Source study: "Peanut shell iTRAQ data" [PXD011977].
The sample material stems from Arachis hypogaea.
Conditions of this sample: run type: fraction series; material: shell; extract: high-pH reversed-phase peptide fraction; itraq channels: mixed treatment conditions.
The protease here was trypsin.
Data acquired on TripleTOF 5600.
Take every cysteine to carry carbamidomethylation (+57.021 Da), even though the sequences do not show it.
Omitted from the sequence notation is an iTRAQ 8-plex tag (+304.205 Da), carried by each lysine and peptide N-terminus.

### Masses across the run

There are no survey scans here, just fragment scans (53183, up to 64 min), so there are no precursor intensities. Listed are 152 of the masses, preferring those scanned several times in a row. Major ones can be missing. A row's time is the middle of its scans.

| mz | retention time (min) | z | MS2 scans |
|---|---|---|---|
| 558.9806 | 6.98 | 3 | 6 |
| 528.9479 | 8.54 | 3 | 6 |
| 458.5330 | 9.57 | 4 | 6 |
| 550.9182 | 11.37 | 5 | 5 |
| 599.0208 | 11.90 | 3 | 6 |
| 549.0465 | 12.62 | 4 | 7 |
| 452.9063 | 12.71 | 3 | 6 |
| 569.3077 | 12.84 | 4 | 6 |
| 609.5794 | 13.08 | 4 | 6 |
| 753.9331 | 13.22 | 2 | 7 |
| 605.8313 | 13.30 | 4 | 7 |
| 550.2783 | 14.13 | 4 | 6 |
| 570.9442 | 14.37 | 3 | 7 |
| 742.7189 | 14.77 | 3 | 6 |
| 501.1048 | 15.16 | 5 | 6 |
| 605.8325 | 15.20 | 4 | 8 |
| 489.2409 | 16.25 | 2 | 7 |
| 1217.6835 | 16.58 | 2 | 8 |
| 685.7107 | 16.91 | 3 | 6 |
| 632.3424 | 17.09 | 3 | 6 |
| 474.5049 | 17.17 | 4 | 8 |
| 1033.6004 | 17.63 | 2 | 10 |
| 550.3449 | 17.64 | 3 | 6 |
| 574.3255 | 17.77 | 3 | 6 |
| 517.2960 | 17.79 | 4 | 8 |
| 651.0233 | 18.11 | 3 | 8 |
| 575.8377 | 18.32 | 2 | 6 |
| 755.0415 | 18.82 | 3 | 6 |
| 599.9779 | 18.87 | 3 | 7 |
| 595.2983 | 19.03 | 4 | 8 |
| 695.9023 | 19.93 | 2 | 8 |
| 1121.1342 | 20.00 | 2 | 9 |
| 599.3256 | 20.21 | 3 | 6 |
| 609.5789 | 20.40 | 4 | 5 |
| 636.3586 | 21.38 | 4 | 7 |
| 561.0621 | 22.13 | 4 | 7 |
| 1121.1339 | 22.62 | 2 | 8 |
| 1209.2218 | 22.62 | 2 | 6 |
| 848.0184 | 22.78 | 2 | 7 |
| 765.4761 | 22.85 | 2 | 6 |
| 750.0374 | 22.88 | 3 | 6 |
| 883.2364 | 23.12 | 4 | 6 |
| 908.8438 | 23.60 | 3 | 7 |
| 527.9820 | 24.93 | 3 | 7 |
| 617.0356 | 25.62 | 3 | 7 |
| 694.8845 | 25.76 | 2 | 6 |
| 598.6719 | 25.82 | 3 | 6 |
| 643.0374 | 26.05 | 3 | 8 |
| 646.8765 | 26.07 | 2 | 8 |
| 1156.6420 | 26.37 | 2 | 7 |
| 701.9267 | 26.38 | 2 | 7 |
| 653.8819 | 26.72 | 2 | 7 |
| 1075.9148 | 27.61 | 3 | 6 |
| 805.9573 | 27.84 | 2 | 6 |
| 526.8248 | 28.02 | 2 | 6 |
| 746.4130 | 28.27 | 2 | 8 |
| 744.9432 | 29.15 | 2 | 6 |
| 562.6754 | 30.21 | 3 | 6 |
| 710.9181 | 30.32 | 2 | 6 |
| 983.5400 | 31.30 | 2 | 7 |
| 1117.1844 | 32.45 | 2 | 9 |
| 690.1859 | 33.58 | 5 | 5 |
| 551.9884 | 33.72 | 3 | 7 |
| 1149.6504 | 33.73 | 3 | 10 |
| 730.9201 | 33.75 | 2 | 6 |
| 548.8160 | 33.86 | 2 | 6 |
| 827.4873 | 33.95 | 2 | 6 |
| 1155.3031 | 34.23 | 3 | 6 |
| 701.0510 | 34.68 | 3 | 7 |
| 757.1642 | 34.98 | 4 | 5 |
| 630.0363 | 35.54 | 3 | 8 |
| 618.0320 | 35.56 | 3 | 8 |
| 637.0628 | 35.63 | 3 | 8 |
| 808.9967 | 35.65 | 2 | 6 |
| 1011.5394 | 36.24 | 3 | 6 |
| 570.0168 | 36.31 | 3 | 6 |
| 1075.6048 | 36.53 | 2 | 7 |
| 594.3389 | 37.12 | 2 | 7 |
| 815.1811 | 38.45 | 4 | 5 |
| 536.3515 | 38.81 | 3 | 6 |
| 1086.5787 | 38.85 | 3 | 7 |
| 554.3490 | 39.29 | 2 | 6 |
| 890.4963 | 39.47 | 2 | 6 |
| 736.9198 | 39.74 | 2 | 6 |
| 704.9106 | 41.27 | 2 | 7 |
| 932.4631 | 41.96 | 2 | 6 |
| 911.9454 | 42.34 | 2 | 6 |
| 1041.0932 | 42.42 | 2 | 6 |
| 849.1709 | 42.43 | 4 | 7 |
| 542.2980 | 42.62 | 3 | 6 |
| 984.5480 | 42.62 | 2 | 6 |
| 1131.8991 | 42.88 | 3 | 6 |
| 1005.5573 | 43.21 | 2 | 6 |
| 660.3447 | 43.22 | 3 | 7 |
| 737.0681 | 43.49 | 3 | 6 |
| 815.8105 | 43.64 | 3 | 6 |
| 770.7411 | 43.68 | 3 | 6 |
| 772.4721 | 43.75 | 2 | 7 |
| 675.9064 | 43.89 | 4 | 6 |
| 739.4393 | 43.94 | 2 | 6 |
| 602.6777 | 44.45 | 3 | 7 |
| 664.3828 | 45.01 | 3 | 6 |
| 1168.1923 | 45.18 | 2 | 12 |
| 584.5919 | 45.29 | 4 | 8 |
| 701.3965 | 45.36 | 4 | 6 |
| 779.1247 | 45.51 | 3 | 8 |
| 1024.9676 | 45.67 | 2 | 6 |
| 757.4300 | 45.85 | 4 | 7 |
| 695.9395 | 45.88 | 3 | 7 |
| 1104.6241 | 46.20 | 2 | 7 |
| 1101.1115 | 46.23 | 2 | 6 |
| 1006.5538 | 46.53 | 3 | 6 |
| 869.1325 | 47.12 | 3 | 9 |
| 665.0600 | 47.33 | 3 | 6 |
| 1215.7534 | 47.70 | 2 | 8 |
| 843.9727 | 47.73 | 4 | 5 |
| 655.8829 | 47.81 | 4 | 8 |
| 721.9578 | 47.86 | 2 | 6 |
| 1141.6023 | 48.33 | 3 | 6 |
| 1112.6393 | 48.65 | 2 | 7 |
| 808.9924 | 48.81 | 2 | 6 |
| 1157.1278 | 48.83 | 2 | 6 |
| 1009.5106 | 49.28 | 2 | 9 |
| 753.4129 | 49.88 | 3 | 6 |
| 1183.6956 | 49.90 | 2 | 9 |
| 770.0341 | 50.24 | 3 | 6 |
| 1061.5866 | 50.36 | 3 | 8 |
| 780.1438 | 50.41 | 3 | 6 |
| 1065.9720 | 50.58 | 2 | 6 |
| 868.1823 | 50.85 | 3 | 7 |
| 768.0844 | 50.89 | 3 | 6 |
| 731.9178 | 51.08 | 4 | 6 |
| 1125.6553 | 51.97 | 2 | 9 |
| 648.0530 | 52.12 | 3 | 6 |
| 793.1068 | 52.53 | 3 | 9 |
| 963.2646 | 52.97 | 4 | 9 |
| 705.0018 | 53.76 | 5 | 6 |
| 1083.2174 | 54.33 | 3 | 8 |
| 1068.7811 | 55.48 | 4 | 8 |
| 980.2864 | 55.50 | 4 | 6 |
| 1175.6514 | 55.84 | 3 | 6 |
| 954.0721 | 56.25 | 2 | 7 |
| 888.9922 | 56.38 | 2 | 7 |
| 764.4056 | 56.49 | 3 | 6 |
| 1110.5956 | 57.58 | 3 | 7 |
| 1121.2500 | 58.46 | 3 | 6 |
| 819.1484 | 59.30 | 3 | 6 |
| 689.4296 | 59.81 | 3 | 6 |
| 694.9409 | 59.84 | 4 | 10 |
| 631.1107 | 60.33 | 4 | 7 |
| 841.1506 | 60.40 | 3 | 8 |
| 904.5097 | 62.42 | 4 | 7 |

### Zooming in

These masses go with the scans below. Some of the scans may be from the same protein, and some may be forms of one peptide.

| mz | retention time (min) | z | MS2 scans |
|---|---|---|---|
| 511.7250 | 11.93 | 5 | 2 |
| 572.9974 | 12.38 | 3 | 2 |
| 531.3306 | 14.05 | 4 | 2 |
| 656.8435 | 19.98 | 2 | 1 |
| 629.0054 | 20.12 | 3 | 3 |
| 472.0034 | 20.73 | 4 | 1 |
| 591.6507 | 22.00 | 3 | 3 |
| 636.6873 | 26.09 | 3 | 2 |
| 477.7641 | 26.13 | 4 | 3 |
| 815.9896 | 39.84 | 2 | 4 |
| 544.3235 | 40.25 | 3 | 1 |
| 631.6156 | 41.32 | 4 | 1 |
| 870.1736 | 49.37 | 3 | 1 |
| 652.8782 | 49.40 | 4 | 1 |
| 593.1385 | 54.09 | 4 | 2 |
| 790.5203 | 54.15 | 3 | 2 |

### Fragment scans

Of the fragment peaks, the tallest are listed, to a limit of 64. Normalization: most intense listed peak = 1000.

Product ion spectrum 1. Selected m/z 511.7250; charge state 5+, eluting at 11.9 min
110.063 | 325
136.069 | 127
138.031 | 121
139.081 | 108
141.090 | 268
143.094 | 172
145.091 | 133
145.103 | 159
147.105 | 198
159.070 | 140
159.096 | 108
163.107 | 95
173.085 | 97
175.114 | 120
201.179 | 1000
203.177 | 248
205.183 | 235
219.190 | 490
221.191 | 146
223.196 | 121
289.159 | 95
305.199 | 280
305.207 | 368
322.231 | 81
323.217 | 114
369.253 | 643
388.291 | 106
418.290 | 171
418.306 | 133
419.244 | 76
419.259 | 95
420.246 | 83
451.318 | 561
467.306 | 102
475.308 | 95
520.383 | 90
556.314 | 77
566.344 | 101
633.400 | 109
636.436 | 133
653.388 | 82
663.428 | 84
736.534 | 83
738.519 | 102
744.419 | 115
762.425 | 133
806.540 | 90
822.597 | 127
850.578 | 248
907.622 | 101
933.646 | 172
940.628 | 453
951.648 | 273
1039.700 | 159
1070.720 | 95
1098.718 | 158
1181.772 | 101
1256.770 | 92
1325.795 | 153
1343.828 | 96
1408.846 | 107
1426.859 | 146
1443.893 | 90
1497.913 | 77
Ranking:
1. KITFTGSTAVGKK	0.99
From: Succinate-semialdehyde dehydrogenase (Ahy_A07g035935, A0A445CEU3)
Marked peaks:
m/z 369.253: b1^2+
m/z 451.318: y1
m/z 822.597: a2
m/z 933.646: b3-H2O
m/z 940.628: y3
m/z 951.648: b3
m/z 1039.700: y4
m/z 1070.720: a4
m/z 1098.718: b4
m/z 1181.772: b5-H2O
m/z 1256.770: b6
m/z 1325.795: b7-H2O
m/z 1343.828: b7
m/z 1426.859: b8-H2O
m/z 1497.913: b9-H2O

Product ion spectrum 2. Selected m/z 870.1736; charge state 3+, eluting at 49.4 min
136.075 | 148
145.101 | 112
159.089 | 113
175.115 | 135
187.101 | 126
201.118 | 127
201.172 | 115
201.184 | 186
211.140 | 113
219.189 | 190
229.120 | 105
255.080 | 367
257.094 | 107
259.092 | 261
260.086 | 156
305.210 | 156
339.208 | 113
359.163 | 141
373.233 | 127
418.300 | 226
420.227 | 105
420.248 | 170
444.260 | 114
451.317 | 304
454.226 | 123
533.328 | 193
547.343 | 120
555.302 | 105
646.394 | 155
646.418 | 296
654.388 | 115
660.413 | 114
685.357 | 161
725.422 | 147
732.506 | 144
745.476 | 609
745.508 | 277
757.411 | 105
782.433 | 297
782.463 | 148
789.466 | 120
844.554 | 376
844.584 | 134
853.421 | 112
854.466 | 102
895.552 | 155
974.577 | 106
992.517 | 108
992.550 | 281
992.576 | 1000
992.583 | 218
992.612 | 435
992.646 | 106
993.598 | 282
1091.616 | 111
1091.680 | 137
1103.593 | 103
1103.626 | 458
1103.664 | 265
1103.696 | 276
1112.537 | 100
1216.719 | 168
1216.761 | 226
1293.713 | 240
Ranking:
1. DILVVSGDLVSDVPLGAVAATHR	0.99
From: Translation initiation factor eIF2B subunit gamma (Ahy_B03g061727, A0A444ZRN4)
Marked peaks:
m/z 339.208: int(PLGA)
m/z 420.248: b1
m/z 533.328: b2
m/z 555.302: y5
m/z 646.418: b3
m/z 725.422: y7
m/z 745.476: b4
m/z 782.433: y8
m/z 844.554: b5
m/z 974.577: y10-H2O
m/z 992.576: y10
m/z 1091.616: y11
m/z 1103.626: b8
m/z 1216.719: b9
m/z 1293.713: y13

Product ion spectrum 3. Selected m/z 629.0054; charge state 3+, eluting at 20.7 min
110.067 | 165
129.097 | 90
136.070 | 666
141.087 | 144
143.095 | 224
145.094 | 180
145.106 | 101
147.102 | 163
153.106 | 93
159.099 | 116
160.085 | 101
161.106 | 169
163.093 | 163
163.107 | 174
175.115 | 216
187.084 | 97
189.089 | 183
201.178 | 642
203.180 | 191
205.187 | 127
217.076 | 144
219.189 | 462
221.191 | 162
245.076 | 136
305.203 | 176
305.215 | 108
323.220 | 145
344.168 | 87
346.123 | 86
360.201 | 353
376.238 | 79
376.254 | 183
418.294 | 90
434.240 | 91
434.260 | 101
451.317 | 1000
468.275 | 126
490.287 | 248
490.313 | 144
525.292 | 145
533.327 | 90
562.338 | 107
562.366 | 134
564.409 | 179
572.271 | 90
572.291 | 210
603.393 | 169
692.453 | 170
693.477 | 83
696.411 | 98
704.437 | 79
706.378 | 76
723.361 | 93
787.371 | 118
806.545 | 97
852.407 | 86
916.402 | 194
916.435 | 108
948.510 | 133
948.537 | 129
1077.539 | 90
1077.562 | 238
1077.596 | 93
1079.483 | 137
Ranking:
1. YGM[+15.9949]DEYLEIK	0.99
From: Succinate-semialdehyde dehydrogenase (Ahy_A07g035935, A0A445CEU3)
Marked peaks:
m/z 305.215: tag ion
m/z 451.317: y1
m/z 468.275: b1
m/z 525.292: b2
m/z 564.409: y2
m/z 723.361: b4-CH4SO
m/z 787.371: b4
m/z 806.545: y4
m/z 852.407: b5-CH4SO
m/z 916.402: b5
m/z 1079.483: b6

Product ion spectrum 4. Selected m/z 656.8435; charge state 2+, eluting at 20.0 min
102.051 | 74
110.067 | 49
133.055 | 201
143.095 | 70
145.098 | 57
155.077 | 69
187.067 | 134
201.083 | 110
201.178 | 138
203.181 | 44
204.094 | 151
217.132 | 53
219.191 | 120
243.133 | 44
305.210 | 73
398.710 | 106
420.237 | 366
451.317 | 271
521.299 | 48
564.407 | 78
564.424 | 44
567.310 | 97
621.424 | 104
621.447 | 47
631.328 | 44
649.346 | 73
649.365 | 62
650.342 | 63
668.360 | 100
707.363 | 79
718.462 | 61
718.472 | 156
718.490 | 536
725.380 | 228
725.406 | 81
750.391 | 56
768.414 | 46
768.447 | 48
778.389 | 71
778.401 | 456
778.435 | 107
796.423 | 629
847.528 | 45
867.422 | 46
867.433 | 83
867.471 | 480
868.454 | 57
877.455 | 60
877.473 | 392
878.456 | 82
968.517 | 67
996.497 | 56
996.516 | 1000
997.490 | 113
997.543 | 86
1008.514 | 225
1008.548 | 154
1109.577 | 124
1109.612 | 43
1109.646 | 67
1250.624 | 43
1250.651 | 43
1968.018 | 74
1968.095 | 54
Ranking:
1. DFTGAAELAN	0.99
From: malate dehydrogenase (Ahy_B01g056877, A0A445AZS1)
Marked peaks:
m/z 204.094: y2
m/z 420.237: b1
m/z 567.310: b2
m/z 650.342: b3-H2O
m/z 668.360: b3
m/z 707.363: b4-H2O
m/z 725.380: b4
m/z 778.401: b5-H2O
m/z 796.423: b5
m/z 996.497: b7
m/z 1109.577: b8

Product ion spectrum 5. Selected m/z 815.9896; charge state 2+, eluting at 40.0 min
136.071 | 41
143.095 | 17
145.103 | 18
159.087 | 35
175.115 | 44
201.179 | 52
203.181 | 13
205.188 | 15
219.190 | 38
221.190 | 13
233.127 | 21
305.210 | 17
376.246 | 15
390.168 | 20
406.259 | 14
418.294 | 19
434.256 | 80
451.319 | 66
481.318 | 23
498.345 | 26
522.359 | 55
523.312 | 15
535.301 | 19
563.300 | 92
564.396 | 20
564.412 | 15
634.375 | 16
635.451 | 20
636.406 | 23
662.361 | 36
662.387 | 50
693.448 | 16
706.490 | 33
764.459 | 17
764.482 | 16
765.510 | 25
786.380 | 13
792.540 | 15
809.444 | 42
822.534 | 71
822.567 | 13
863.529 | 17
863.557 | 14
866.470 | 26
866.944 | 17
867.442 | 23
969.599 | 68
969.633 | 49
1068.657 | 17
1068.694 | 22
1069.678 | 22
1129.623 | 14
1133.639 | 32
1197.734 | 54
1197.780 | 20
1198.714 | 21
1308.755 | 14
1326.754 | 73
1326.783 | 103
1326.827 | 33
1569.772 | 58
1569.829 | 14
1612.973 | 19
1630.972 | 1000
Ranking:
1. EEVFGPVAPLLR	0.99
From: Succinate-semialdehyde dehydrogenase (Ahy_A07g035935, A0A445CEU3)
Marked peaks:
m/z 406.259: a1
m/z 434.256: b1
m/z 481.318: y4-NH3
m/z 498.345: y4
m/z 535.301: a2
m/z 563.300: b2
m/z 634.375: a3
m/z 662.361: b3
m/z 765.510: y7
m/z 809.444: b4
m/z 822.534: y8
m/z 866.470: b5
m/z 969.599: y9
m/z 1068.657: y10
m/z 1133.639: b8
m/z 1197.734: y11
m/z 1630.972: precursor

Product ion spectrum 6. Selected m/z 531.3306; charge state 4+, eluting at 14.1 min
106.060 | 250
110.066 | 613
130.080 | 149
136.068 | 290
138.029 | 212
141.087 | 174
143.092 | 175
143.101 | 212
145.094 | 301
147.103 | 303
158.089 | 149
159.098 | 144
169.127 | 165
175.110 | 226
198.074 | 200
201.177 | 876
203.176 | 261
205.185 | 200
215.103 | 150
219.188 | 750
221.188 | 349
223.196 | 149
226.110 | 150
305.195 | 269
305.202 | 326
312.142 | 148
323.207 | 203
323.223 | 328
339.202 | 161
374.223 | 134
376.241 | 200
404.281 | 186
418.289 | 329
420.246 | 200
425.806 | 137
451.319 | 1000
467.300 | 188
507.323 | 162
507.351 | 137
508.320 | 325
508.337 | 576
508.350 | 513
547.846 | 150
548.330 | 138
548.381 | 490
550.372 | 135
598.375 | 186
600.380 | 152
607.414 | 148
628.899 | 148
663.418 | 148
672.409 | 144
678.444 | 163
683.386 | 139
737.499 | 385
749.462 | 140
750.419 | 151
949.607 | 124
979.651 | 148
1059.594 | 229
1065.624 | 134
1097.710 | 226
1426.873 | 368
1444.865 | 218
Against scan 1, this peptide measures about 432.30 Da lighter. The peaks in common include scan 1's y1. Shifted by that mass: that scan's y3 to 508.337 (y2 here), y4 to 607.414 (y3 here).
Ranking:
1. KITFTGSTAVGK	0.99
From: Succinate-semialdehyde dehydrogenase (Ahy_A07g035935, A0A445CEU3)
Marked peaks:
m/z 425.806: b2^2+
m/z 451.319: y1
m/z 508.337: y2
m/z 600.380: b5^2+
m/z 607.414: y3
m/z 628.899: b6^2+
m/z 663.418: b7-H2O^2+
m/z 672.409: b7^2+
m/z 678.444: y4
m/z 737.499: b1
m/z 749.462: b9-H2O^2+
m/z 1426.873: b8-H2O
m/z 1444.865: b8

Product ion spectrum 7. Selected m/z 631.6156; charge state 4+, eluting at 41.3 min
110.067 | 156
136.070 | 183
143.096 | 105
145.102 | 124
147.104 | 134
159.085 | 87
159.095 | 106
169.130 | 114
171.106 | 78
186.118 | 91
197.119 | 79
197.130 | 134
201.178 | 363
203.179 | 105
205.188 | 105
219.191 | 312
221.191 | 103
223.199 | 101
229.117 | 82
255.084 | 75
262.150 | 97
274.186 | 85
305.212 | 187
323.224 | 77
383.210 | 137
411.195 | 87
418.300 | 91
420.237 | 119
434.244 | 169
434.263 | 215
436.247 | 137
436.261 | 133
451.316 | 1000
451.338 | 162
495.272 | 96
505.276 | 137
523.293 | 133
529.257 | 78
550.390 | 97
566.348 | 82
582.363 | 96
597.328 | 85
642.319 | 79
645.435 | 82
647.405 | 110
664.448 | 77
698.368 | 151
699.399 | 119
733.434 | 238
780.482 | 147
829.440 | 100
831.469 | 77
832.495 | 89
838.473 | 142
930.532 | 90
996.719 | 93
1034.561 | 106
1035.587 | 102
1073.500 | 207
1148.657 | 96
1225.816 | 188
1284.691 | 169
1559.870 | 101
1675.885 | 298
Ranking:
1. MSPLVSDLHLYDIANVK	0.99
From: malate dehydrogenase (Ahy_B01g056877, A0A445AZS1)
Marked peaks:
m/z 436.247: b1
m/z 451.316: y1
m/z 505.276: b2-H2O
m/z 523.293: b2
m/z 550.390: y2
m/z 647.405: y3-NH3
m/z 699.399: b10^2+
m/z 733.434: b4
m/z 829.440: b12-H2O^2+
m/z 832.495: b5
m/z 1034.561: b7
m/z 1035.587: y16-H2O^2+
m/z 1284.691: b9
m/z 1675.885: b12

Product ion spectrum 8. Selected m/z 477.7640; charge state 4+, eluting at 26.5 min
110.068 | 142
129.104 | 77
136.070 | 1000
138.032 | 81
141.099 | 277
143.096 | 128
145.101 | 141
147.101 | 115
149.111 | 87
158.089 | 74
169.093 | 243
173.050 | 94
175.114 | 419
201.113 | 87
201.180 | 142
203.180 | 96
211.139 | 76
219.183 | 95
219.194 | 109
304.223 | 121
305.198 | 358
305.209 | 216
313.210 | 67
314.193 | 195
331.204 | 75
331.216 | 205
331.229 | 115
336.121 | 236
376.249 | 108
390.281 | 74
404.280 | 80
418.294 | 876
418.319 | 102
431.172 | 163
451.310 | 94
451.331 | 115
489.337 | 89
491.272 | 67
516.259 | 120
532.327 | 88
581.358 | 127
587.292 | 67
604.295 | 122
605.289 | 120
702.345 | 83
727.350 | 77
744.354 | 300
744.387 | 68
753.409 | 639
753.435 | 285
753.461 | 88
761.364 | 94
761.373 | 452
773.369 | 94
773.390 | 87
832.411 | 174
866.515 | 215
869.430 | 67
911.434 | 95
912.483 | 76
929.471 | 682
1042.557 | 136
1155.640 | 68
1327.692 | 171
Ranking:
1. IYGDIIPAPMSDRR	0.99
From: Succinate-semialdehyde dehydrogenase (Ahy_A07g035935, A0A445CEU3)
Marked peaks:
m/z 313.210: y2-H2O
m/z 314.193: y2-NH3
m/z 331.216: y2
m/z 336.121: int(YGD)
m/z 418.294: b1
m/z 516.259: y4-NH3
m/z 581.358: b2
m/z 744.354: y6-NH3
m/z 753.409: b4
m/z 761.373: y6
m/z 832.411: y7
m/z 911.434: y8-H2O
m/z 929.471: y8
m/z 1042.557: y9
m/z 1155.640: y10
m/z 1327.692: y12

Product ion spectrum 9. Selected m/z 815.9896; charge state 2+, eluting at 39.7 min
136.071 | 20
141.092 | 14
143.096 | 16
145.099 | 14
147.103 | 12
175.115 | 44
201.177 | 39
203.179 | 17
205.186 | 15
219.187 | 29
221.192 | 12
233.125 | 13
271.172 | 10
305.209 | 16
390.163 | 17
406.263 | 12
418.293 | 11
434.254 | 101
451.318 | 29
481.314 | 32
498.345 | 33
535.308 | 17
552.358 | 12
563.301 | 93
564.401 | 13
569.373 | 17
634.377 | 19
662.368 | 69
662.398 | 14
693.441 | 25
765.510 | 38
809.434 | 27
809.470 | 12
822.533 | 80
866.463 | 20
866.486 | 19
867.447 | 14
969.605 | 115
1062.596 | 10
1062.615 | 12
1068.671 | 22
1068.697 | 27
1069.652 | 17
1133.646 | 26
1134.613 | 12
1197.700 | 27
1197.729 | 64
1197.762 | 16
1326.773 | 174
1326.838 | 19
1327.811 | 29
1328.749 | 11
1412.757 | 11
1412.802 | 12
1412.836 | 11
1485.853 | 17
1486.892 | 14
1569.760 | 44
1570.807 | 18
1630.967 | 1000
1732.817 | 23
Same precursor as scan 5 and at about the same time. The peaks in common include that scan's b3, b4, b5, y4, y7, y8, y9 and y10.
Ranking:
1. EEVFGPVAPLLR	0.99
From: Succinate-semialdehyde dehydrogenase (Ahy_A07g035935, A0A445CEU3)
Marked peaks:
m/z 271.172: y2-NH3
m/z 406.263: a1
m/z 434.254: b1
m/z 481.314: y4-NH3
m/z 498.345: y4
m/z 535.308: a2
m/z 552.358: y5-NH3
m/z 563.301: b2
m/z 569.373: y5
m/z 634.377: a3
m/z 662.368: b3
m/z 765.510: y7
m/z 809.434: b4
m/z 822.533: y8
m/z 866.463: b5
m/z 969.605: y9
m/z 1062.596: b7
m/z 1068.671: y10
m/z 1197.700: y11
m/z 1630.967: precursor

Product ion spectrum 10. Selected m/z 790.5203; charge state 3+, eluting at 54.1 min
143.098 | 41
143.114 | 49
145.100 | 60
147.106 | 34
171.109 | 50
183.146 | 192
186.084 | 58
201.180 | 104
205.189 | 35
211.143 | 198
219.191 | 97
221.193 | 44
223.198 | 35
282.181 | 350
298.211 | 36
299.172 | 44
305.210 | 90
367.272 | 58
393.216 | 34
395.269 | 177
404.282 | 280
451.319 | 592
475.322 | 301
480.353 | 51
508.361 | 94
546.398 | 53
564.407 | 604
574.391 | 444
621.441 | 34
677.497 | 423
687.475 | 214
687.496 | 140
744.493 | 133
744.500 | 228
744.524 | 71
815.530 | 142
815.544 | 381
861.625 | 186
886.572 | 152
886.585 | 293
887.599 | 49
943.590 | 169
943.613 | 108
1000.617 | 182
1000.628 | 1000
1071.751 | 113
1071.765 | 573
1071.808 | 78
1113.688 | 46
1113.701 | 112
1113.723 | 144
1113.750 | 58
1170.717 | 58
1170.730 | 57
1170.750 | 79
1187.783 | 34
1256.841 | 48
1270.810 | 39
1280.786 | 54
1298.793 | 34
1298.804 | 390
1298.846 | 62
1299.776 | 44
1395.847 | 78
Ranking:
1. VAVLGAAGGIGQPLALLIK	0.99
From: malate dehydrogenase (Ahy_B01g056877, A0A445AZS1)
Marked peaks:
m/z 282.181: int(PLA)
m/z 299.172: int(IGQ)
m/z 395.269: int(PLAL)
m/z 404.282: b1
m/z 451.319: y1
m/z 475.322: b2
m/z 546.398: a3
m/z 564.407: y2
m/z 574.391: b3
m/z 621.441: int(PLALLI)
m/z 677.497: y3
m/z 687.475: b4
m/z 744.493: b5
m/z 815.530: b6
m/z 861.625: y5
m/z 886.572: b7
m/z 943.590: b8
m/z 1000.617: b9
m/z 1071.751: y7
m/z 1113.688: b10
m/z 1170.717: b11
m/z 1256.841: y9
m/z 1280.786: b12-H2O
m/z 1298.793: b12
m/z 1395.847: b13

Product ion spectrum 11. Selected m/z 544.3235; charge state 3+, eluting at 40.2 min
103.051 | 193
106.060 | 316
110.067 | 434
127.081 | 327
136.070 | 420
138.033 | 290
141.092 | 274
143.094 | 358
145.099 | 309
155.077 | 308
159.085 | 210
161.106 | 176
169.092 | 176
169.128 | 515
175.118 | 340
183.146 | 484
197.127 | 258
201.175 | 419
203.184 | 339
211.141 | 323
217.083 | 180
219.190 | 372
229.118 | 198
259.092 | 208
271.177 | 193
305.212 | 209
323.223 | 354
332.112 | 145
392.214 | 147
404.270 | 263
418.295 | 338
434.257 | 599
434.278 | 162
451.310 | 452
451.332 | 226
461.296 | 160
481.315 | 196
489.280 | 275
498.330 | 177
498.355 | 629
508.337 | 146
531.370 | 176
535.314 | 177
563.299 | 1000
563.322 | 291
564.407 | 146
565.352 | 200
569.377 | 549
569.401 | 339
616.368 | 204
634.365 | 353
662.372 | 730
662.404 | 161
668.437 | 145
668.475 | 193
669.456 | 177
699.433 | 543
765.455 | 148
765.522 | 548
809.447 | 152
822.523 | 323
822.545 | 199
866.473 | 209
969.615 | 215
Same neutral mass as scan 5, in a different charge state and at about the same time. The peaks in common include scan 5's b1, b2, b3, b4, b5 and y8.
Ranking:
1. EEVFGPVAPLLR	0.99
From: Succinate-semialdehyde dehydrogenase (Ahy_A07g035935, A0A445CEU3)
Marked peaks:
m/z 175.118: y1
m/z 271.177: y2-NH3
m/z 305.212: tag ion
m/z 434.257: b1
m/z 481.315: y4-NH3
m/z 498.330: y4
m/z 563.299: b2
m/z 569.377: y5
m/z 634.365: a3
m/z 662.372: b3
m/z 668.437: y6
m/z 809.447: b4
m/z 822.523: y8
m/z 866.473: b5

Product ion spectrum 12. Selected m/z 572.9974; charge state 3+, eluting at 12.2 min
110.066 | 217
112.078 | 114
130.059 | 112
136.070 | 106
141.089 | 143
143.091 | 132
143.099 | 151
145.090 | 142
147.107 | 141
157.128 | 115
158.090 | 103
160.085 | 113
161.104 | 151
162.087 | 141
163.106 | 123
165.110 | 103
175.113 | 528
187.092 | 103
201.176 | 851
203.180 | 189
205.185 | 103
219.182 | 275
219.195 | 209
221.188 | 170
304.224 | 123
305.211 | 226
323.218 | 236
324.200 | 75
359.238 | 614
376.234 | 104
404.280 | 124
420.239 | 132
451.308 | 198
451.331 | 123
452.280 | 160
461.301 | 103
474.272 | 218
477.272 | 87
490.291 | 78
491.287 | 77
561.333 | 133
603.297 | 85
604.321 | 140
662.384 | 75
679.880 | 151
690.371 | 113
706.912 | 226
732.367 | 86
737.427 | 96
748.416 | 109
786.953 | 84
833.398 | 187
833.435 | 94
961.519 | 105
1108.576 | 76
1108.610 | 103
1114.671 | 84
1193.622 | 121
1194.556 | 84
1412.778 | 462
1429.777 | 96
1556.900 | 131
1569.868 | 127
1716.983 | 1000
Ranking:
1. FKTEEDAIR	0.99
From: Succinate-semialdehyde dehydrogenase (Ahy_A07g035935, A0A445CEU3)
Marked peaks:
m/z 158.090: y1-NH3
m/z 305.211: tag ion
m/z 359.238: y3
m/z 452.280: b1
m/z 474.272: y4
m/z 679.880: b6^2+
m/z 833.398: y7
m/z 1114.671: b4
m/z 1429.777: b7
m/z 1716.983: precursor

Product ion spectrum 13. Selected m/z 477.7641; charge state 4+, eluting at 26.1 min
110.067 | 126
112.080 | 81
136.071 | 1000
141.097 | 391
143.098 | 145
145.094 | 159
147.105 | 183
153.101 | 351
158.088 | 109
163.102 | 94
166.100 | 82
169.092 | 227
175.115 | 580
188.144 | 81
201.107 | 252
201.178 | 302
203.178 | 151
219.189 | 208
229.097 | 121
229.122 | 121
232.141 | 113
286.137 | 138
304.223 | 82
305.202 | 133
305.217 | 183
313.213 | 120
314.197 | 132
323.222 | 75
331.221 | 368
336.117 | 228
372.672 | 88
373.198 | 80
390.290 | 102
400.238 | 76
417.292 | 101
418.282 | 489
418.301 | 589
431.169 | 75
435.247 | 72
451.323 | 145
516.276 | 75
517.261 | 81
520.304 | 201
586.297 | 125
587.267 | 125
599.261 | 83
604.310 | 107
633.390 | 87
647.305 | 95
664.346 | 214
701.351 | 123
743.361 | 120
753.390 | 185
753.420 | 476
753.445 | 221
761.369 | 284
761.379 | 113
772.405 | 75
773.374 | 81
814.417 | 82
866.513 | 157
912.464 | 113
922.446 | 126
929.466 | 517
The same precursor as scan 8 and at about the same time. The peaks in common include scan 8's b1, b4, y2, y6 and y8.
Ranking:
1. IYGDIIPAPMSDRR	0.90
From: Succinate-semialdehyde dehydrogenase (Ahy_A07g035935, A0A445CEU3)
Marked peaks:
m/z 313.213: y2-H2O
m/z 314.197: y2-NH3
m/z 331.221: y2
m/z 372.672: y6-NH3^2+
m/z 418.301: b1
m/z 587.267: int(PMSDR)
m/z 647.305: y5-NH3
m/z 664.346: y12^2+
m/z 743.361: y6-H2O
m/z 753.420: b4
m/z 761.369: y6
m/z 929.466: y8

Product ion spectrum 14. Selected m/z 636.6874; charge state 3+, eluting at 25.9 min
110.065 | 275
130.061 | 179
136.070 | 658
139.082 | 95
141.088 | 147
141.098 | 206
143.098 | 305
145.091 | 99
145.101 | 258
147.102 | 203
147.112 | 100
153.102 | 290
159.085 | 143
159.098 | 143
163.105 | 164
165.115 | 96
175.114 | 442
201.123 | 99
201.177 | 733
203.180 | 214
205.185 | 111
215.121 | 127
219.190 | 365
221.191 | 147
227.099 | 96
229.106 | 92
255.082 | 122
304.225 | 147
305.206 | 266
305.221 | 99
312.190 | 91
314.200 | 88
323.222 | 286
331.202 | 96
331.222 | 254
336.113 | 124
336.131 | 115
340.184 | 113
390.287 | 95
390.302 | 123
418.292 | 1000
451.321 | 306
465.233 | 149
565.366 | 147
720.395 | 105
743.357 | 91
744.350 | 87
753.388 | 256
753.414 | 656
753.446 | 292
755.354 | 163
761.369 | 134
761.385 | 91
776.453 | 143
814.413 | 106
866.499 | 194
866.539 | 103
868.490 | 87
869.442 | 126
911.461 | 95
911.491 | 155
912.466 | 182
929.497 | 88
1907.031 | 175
The same neutral mass as scan 13, in a different charge state and at about the same time. Recurring here: scan 13's b1, b4, y2 and y6.
Ranking:
1. IYGDIIPAPMSDRR	0.90
From: Succinate-semialdehyde dehydrogenase (Ahy_A07g035935, A0A445CEU3)
Marked peaks:
m/z 331.222: y2
m/z 390.302: a1
m/z 418.292: b1
m/z 465.233: y8^2+
m/z 743.357: y6-H2O
m/z 744.350: y6-NH3
m/z 753.414: b4
m/z 761.369: y6
m/z 814.413: y7-H2O
m/z 866.499: b5
m/z 911.461: y8-H2O

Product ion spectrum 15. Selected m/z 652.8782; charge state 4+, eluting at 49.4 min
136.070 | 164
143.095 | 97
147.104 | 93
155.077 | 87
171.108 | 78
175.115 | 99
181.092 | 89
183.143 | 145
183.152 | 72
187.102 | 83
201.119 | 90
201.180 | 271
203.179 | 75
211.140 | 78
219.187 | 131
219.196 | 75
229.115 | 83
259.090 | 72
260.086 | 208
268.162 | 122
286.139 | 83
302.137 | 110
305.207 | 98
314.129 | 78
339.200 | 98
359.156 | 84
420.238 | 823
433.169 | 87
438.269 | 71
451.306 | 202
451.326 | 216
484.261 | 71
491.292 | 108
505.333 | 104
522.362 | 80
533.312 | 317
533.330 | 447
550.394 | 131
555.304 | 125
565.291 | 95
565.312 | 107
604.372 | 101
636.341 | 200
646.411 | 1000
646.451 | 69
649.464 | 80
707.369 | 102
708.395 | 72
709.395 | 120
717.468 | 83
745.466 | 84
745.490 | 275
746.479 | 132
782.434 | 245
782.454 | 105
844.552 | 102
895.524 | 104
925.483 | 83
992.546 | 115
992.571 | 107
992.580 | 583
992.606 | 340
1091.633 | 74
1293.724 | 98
The same neutral mass as scan 2, at another charge and at about the same time. Recurring here: scan 2's b3, b4, b5, y5, y8, y10, y11 and y13.
Ranking:
1. DILVVSGDLVSDVPLGAVAATHR	0.99
From: Translation initiation factor eIF2B subunit gamma (Ahy_B03g061727, A0A444ZRN4)
Marked peaks:
m/z 175.115: y1
m/z 286.139: int(GDL)
m/z 302.137: int(VSD)
m/z 359.156: int(VSGD)
m/z 420.238: b1
m/z 484.261: y4
m/z 505.333: a2
m/z 533.330: b2
m/z 555.304: y5
m/z 646.411: b3
m/z 708.395: y7-NH3
m/z 745.466: b4
m/z 782.434: y8
m/z 844.552: b5
m/z 895.524: y9
m/z 992.571: y10
m/z 1091.633: y11
m/z 1293.724: y13

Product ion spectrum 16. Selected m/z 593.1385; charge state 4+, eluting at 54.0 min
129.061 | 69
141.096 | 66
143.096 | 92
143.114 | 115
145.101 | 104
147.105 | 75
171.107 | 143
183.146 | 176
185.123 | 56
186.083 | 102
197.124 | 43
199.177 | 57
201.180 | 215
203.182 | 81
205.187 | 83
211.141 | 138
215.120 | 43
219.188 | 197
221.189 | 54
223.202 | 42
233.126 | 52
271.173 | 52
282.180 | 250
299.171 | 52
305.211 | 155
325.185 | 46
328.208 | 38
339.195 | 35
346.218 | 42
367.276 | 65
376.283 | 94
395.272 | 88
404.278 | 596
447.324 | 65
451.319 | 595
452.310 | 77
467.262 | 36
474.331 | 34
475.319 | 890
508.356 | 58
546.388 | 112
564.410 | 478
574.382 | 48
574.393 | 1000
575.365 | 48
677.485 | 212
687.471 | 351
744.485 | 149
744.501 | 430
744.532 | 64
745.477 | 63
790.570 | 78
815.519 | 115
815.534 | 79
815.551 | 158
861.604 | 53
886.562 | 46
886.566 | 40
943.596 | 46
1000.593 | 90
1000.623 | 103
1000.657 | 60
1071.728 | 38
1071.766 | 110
Same neutral mass as scan 10, at another charge and at about the same time. The peaks in common include that scan's b6, b7, b8, b9, y1, y2, y3 and y7.
Ranking:
1. VAVLGAAGGIGQPLALLIK	0.99
From: malate dehydrogenase (Ahy_B01g056877, A0A445AZS1)
Marked peaks:
m/z 282.180: int(PLA)
m/z 299.171: int(IGQ)
m/z 305.211: tag ion
m/z 376.283: a1
m/z 404.278: b1
m/z 447.324: a2
m/z 451.319: y1
m/z 475.319: b2
m/z 546.388: a3
m/z 564.410: y2
m/z 574.382: b3
m/z 677.485: y3
m/z 687.471: b4
m/z 744.485: b5
m/z 790.570: y4
m/z 815.534: b6
m/z 861.604: y5
m/z 886.566: b7
m/z 943.596: b8
m/z 1000.623: b9
m/z 1071.728: y7

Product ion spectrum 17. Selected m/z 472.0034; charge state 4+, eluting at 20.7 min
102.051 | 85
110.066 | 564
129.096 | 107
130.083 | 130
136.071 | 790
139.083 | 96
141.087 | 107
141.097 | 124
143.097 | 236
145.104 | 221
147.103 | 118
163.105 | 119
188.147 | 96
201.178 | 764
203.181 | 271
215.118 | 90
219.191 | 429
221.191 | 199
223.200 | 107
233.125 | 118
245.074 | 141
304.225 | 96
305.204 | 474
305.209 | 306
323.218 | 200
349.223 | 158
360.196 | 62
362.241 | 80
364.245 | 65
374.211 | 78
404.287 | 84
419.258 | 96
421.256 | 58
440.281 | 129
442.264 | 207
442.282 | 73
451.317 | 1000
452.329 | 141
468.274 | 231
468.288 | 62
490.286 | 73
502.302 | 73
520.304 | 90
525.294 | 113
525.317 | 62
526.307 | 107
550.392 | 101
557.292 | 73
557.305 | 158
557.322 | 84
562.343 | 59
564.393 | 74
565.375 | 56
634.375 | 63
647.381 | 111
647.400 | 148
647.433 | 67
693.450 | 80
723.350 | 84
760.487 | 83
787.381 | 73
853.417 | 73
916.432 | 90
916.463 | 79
The same neutral mass as scan 3, at another charge and at about the same time. The peaks in common include scan 3's b1, b2 and y1.
Ranking:
1. YGM[+15.9949]DEYLEIK	0.99
From: Succinate-semialdehyde dehydrogenase (Ahy_A07g035935, A0A445CEU3)
Marked peaks:
m/z 305.209: tag ion
m/z 440.281: a1
m/z 451.317: y1
m/z 468.274: b1
m/z 525.294: b2
m/z 564.393: y2
m/z 693.450: y3

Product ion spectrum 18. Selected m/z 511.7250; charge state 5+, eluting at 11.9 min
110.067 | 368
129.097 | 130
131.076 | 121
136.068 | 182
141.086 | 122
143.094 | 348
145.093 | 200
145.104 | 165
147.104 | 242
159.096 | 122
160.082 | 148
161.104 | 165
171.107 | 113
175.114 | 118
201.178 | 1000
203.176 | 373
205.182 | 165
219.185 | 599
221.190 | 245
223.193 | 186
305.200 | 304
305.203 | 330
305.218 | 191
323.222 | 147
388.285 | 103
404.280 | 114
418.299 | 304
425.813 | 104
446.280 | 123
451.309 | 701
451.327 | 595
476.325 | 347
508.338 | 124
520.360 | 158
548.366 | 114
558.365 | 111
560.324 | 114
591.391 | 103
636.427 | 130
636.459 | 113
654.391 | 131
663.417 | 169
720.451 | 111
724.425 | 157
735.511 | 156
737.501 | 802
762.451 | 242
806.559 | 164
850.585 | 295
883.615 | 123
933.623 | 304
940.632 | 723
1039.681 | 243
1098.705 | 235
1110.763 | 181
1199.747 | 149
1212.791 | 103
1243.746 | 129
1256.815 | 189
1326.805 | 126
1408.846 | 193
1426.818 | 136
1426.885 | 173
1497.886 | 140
Same precursor as scan 1 and at about the same time. Shared peaks include scan 1's b4, y1 and y3.
Ranking:
1. KITFTGSTAVGKK	0.99
From: Succinate-semialdehyde dehydrogenase (Ahy_A07g035935, A0A445CEU3)
Marked peaks:
m/z 451.327: y1
m/z 476.325: b3^2+
m/z 520.360: y4^2+
m/z 663.417: b7-H2O^2+
m/z 720.451: y9-NH3^2+
m/z 737.501: b1
m/z 850.585: b2
m/z 883.615: y2
m/z 933.623: b3-H2O
m/z 940.632: y3
m/z 1098.705: b4
m/z 1110.763: y5
m/z 1199.747: b5
m/z 1326.805: b7-NH3
m/z 1426.818: b8-H2O
m/z 1497.886: b9-H2O

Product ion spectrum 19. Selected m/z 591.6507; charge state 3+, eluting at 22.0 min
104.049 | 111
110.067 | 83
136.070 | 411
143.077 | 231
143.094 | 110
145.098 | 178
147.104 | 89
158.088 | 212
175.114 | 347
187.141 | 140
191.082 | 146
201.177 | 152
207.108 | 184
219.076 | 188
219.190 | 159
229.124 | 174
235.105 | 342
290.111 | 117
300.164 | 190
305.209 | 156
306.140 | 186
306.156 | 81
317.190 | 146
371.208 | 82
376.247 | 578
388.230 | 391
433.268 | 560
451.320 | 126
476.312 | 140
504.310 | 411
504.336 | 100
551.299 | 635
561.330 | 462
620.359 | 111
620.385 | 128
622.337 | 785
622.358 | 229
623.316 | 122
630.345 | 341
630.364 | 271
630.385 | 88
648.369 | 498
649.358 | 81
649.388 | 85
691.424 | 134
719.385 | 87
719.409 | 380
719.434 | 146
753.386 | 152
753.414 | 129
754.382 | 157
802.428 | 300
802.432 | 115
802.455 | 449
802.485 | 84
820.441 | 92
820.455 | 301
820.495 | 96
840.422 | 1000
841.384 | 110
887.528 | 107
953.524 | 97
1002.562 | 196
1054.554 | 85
Ranking:
1. AGAGSATLSMAYAAAR	0.99
From: malate dehydrogenase (Ahy_B01g056877, A0A445AZS1)
Marked peaks:
m/z 300.164: y3-NH3
m/z 317.190: y3
m/z 371.208: y4-NH3
m/z 376.247: b1
m/z 388.230: y4
m/z 433.268: b2
m/z 476.312: a3
m/z 504.310: b3
m/z 551.299: y5
m/z 561.330: b4
m/z 622.337: y6
m/z 630.345: b5-H2O
m/z 648.369: b5
m/z 719.409: b6
m/z 753.386: y7
m/z 802.432: b7-H2O
m/z 820.441: b7
m/z 1002.562: b9-H2O
m/z 1054.554: y10

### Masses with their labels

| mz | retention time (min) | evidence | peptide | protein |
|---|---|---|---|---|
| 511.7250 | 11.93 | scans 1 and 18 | KITFTGSTAVGKK | Succinate-semialdehyde dehydrogenase (A0A445CEU3) |
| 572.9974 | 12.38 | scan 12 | FKTEEDAIR | Succinate-semialdehyde dehydrogenase (A0A445CEU3) |
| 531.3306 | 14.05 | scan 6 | KITFTGSTAVGK | Succinate-semialdehyde dehydrogenase (A0A445CEU3) |
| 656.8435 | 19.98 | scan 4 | DFTGAAELAN | malate dehydrogenase (A0A445AZS1) |
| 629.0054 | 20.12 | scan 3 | YGM[+15.9949]DEYLEIK | Succinate-semialdehyde dehydrogenase (A0A445CEU3) |
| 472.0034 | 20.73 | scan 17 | YGM[+15.9949]DEYLEIK | Succinate-semialdehyde dehydrogenase (A0A445CEU3) |
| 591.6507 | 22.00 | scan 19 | AGAGSATLSMAYAAAR | malate dehydrogenase (A0A445AZS1) |
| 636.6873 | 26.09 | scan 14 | IYGDIIPAPMSDRR | Succinate-semialdehyde dehydrogenase (A0A445CEU3) |
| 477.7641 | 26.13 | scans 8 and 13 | IYGDIIPAPMSDRR | Succinate-semialdehyde dehydrogenase (A0A445CEU3) |
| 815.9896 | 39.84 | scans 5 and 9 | EEVFGPVAPLLR | Succinate-semialdehyde dehydrogenase (A0A445CEU3) |
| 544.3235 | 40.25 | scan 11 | EEVFGPVAPLLR | Succinate-semialdehyde dehydrogenase (A0A445CEU3) |
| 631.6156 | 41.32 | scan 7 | MSPLVSDLHLYDIANVK | malate dehydrogenase (A0A445AZS1) |
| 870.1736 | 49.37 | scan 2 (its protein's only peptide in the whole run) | DILVVSGDLVSDVPLGAVAATHR | Translation initiation factor eIF2B subunit gamma (A0A444ZRN4) (rests on one peptide) |
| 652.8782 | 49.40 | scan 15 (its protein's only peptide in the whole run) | DILVVSGDLVSDVPLGAVAATHR | Translation initiation factor eIF2B subunit gamma (A0A444ZRN4) (rests on one peptide) |
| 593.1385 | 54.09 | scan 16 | VAVLGAAGGIGQPLALLIK | malate dehydrogenase (A0A445AZS1) |
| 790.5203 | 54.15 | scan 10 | VAVLGAAGGIGQPLALLIK | malate dehydrogenase (A0A445AZS1) |

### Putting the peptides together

- Scans 1, 3, 5, 6, 8, 9, 11, 12, 13, 14, 17 and 18: 6 peptides of Succinate-semialdehyde dehydrogenase (Ahy_A07g035935, A0A445CEU3). These scans cover residues 179-192, 281-293, 438-458 and 520-529 of its 539 residues.
- Scans 4, 7, 10, 16 and 19: 4 peptides of malate dehydrogenase (Ahy_B01g056877, A0A445AZS1). These scans cover residues 96-131, 148-157 and 311-326 of its 412 residues.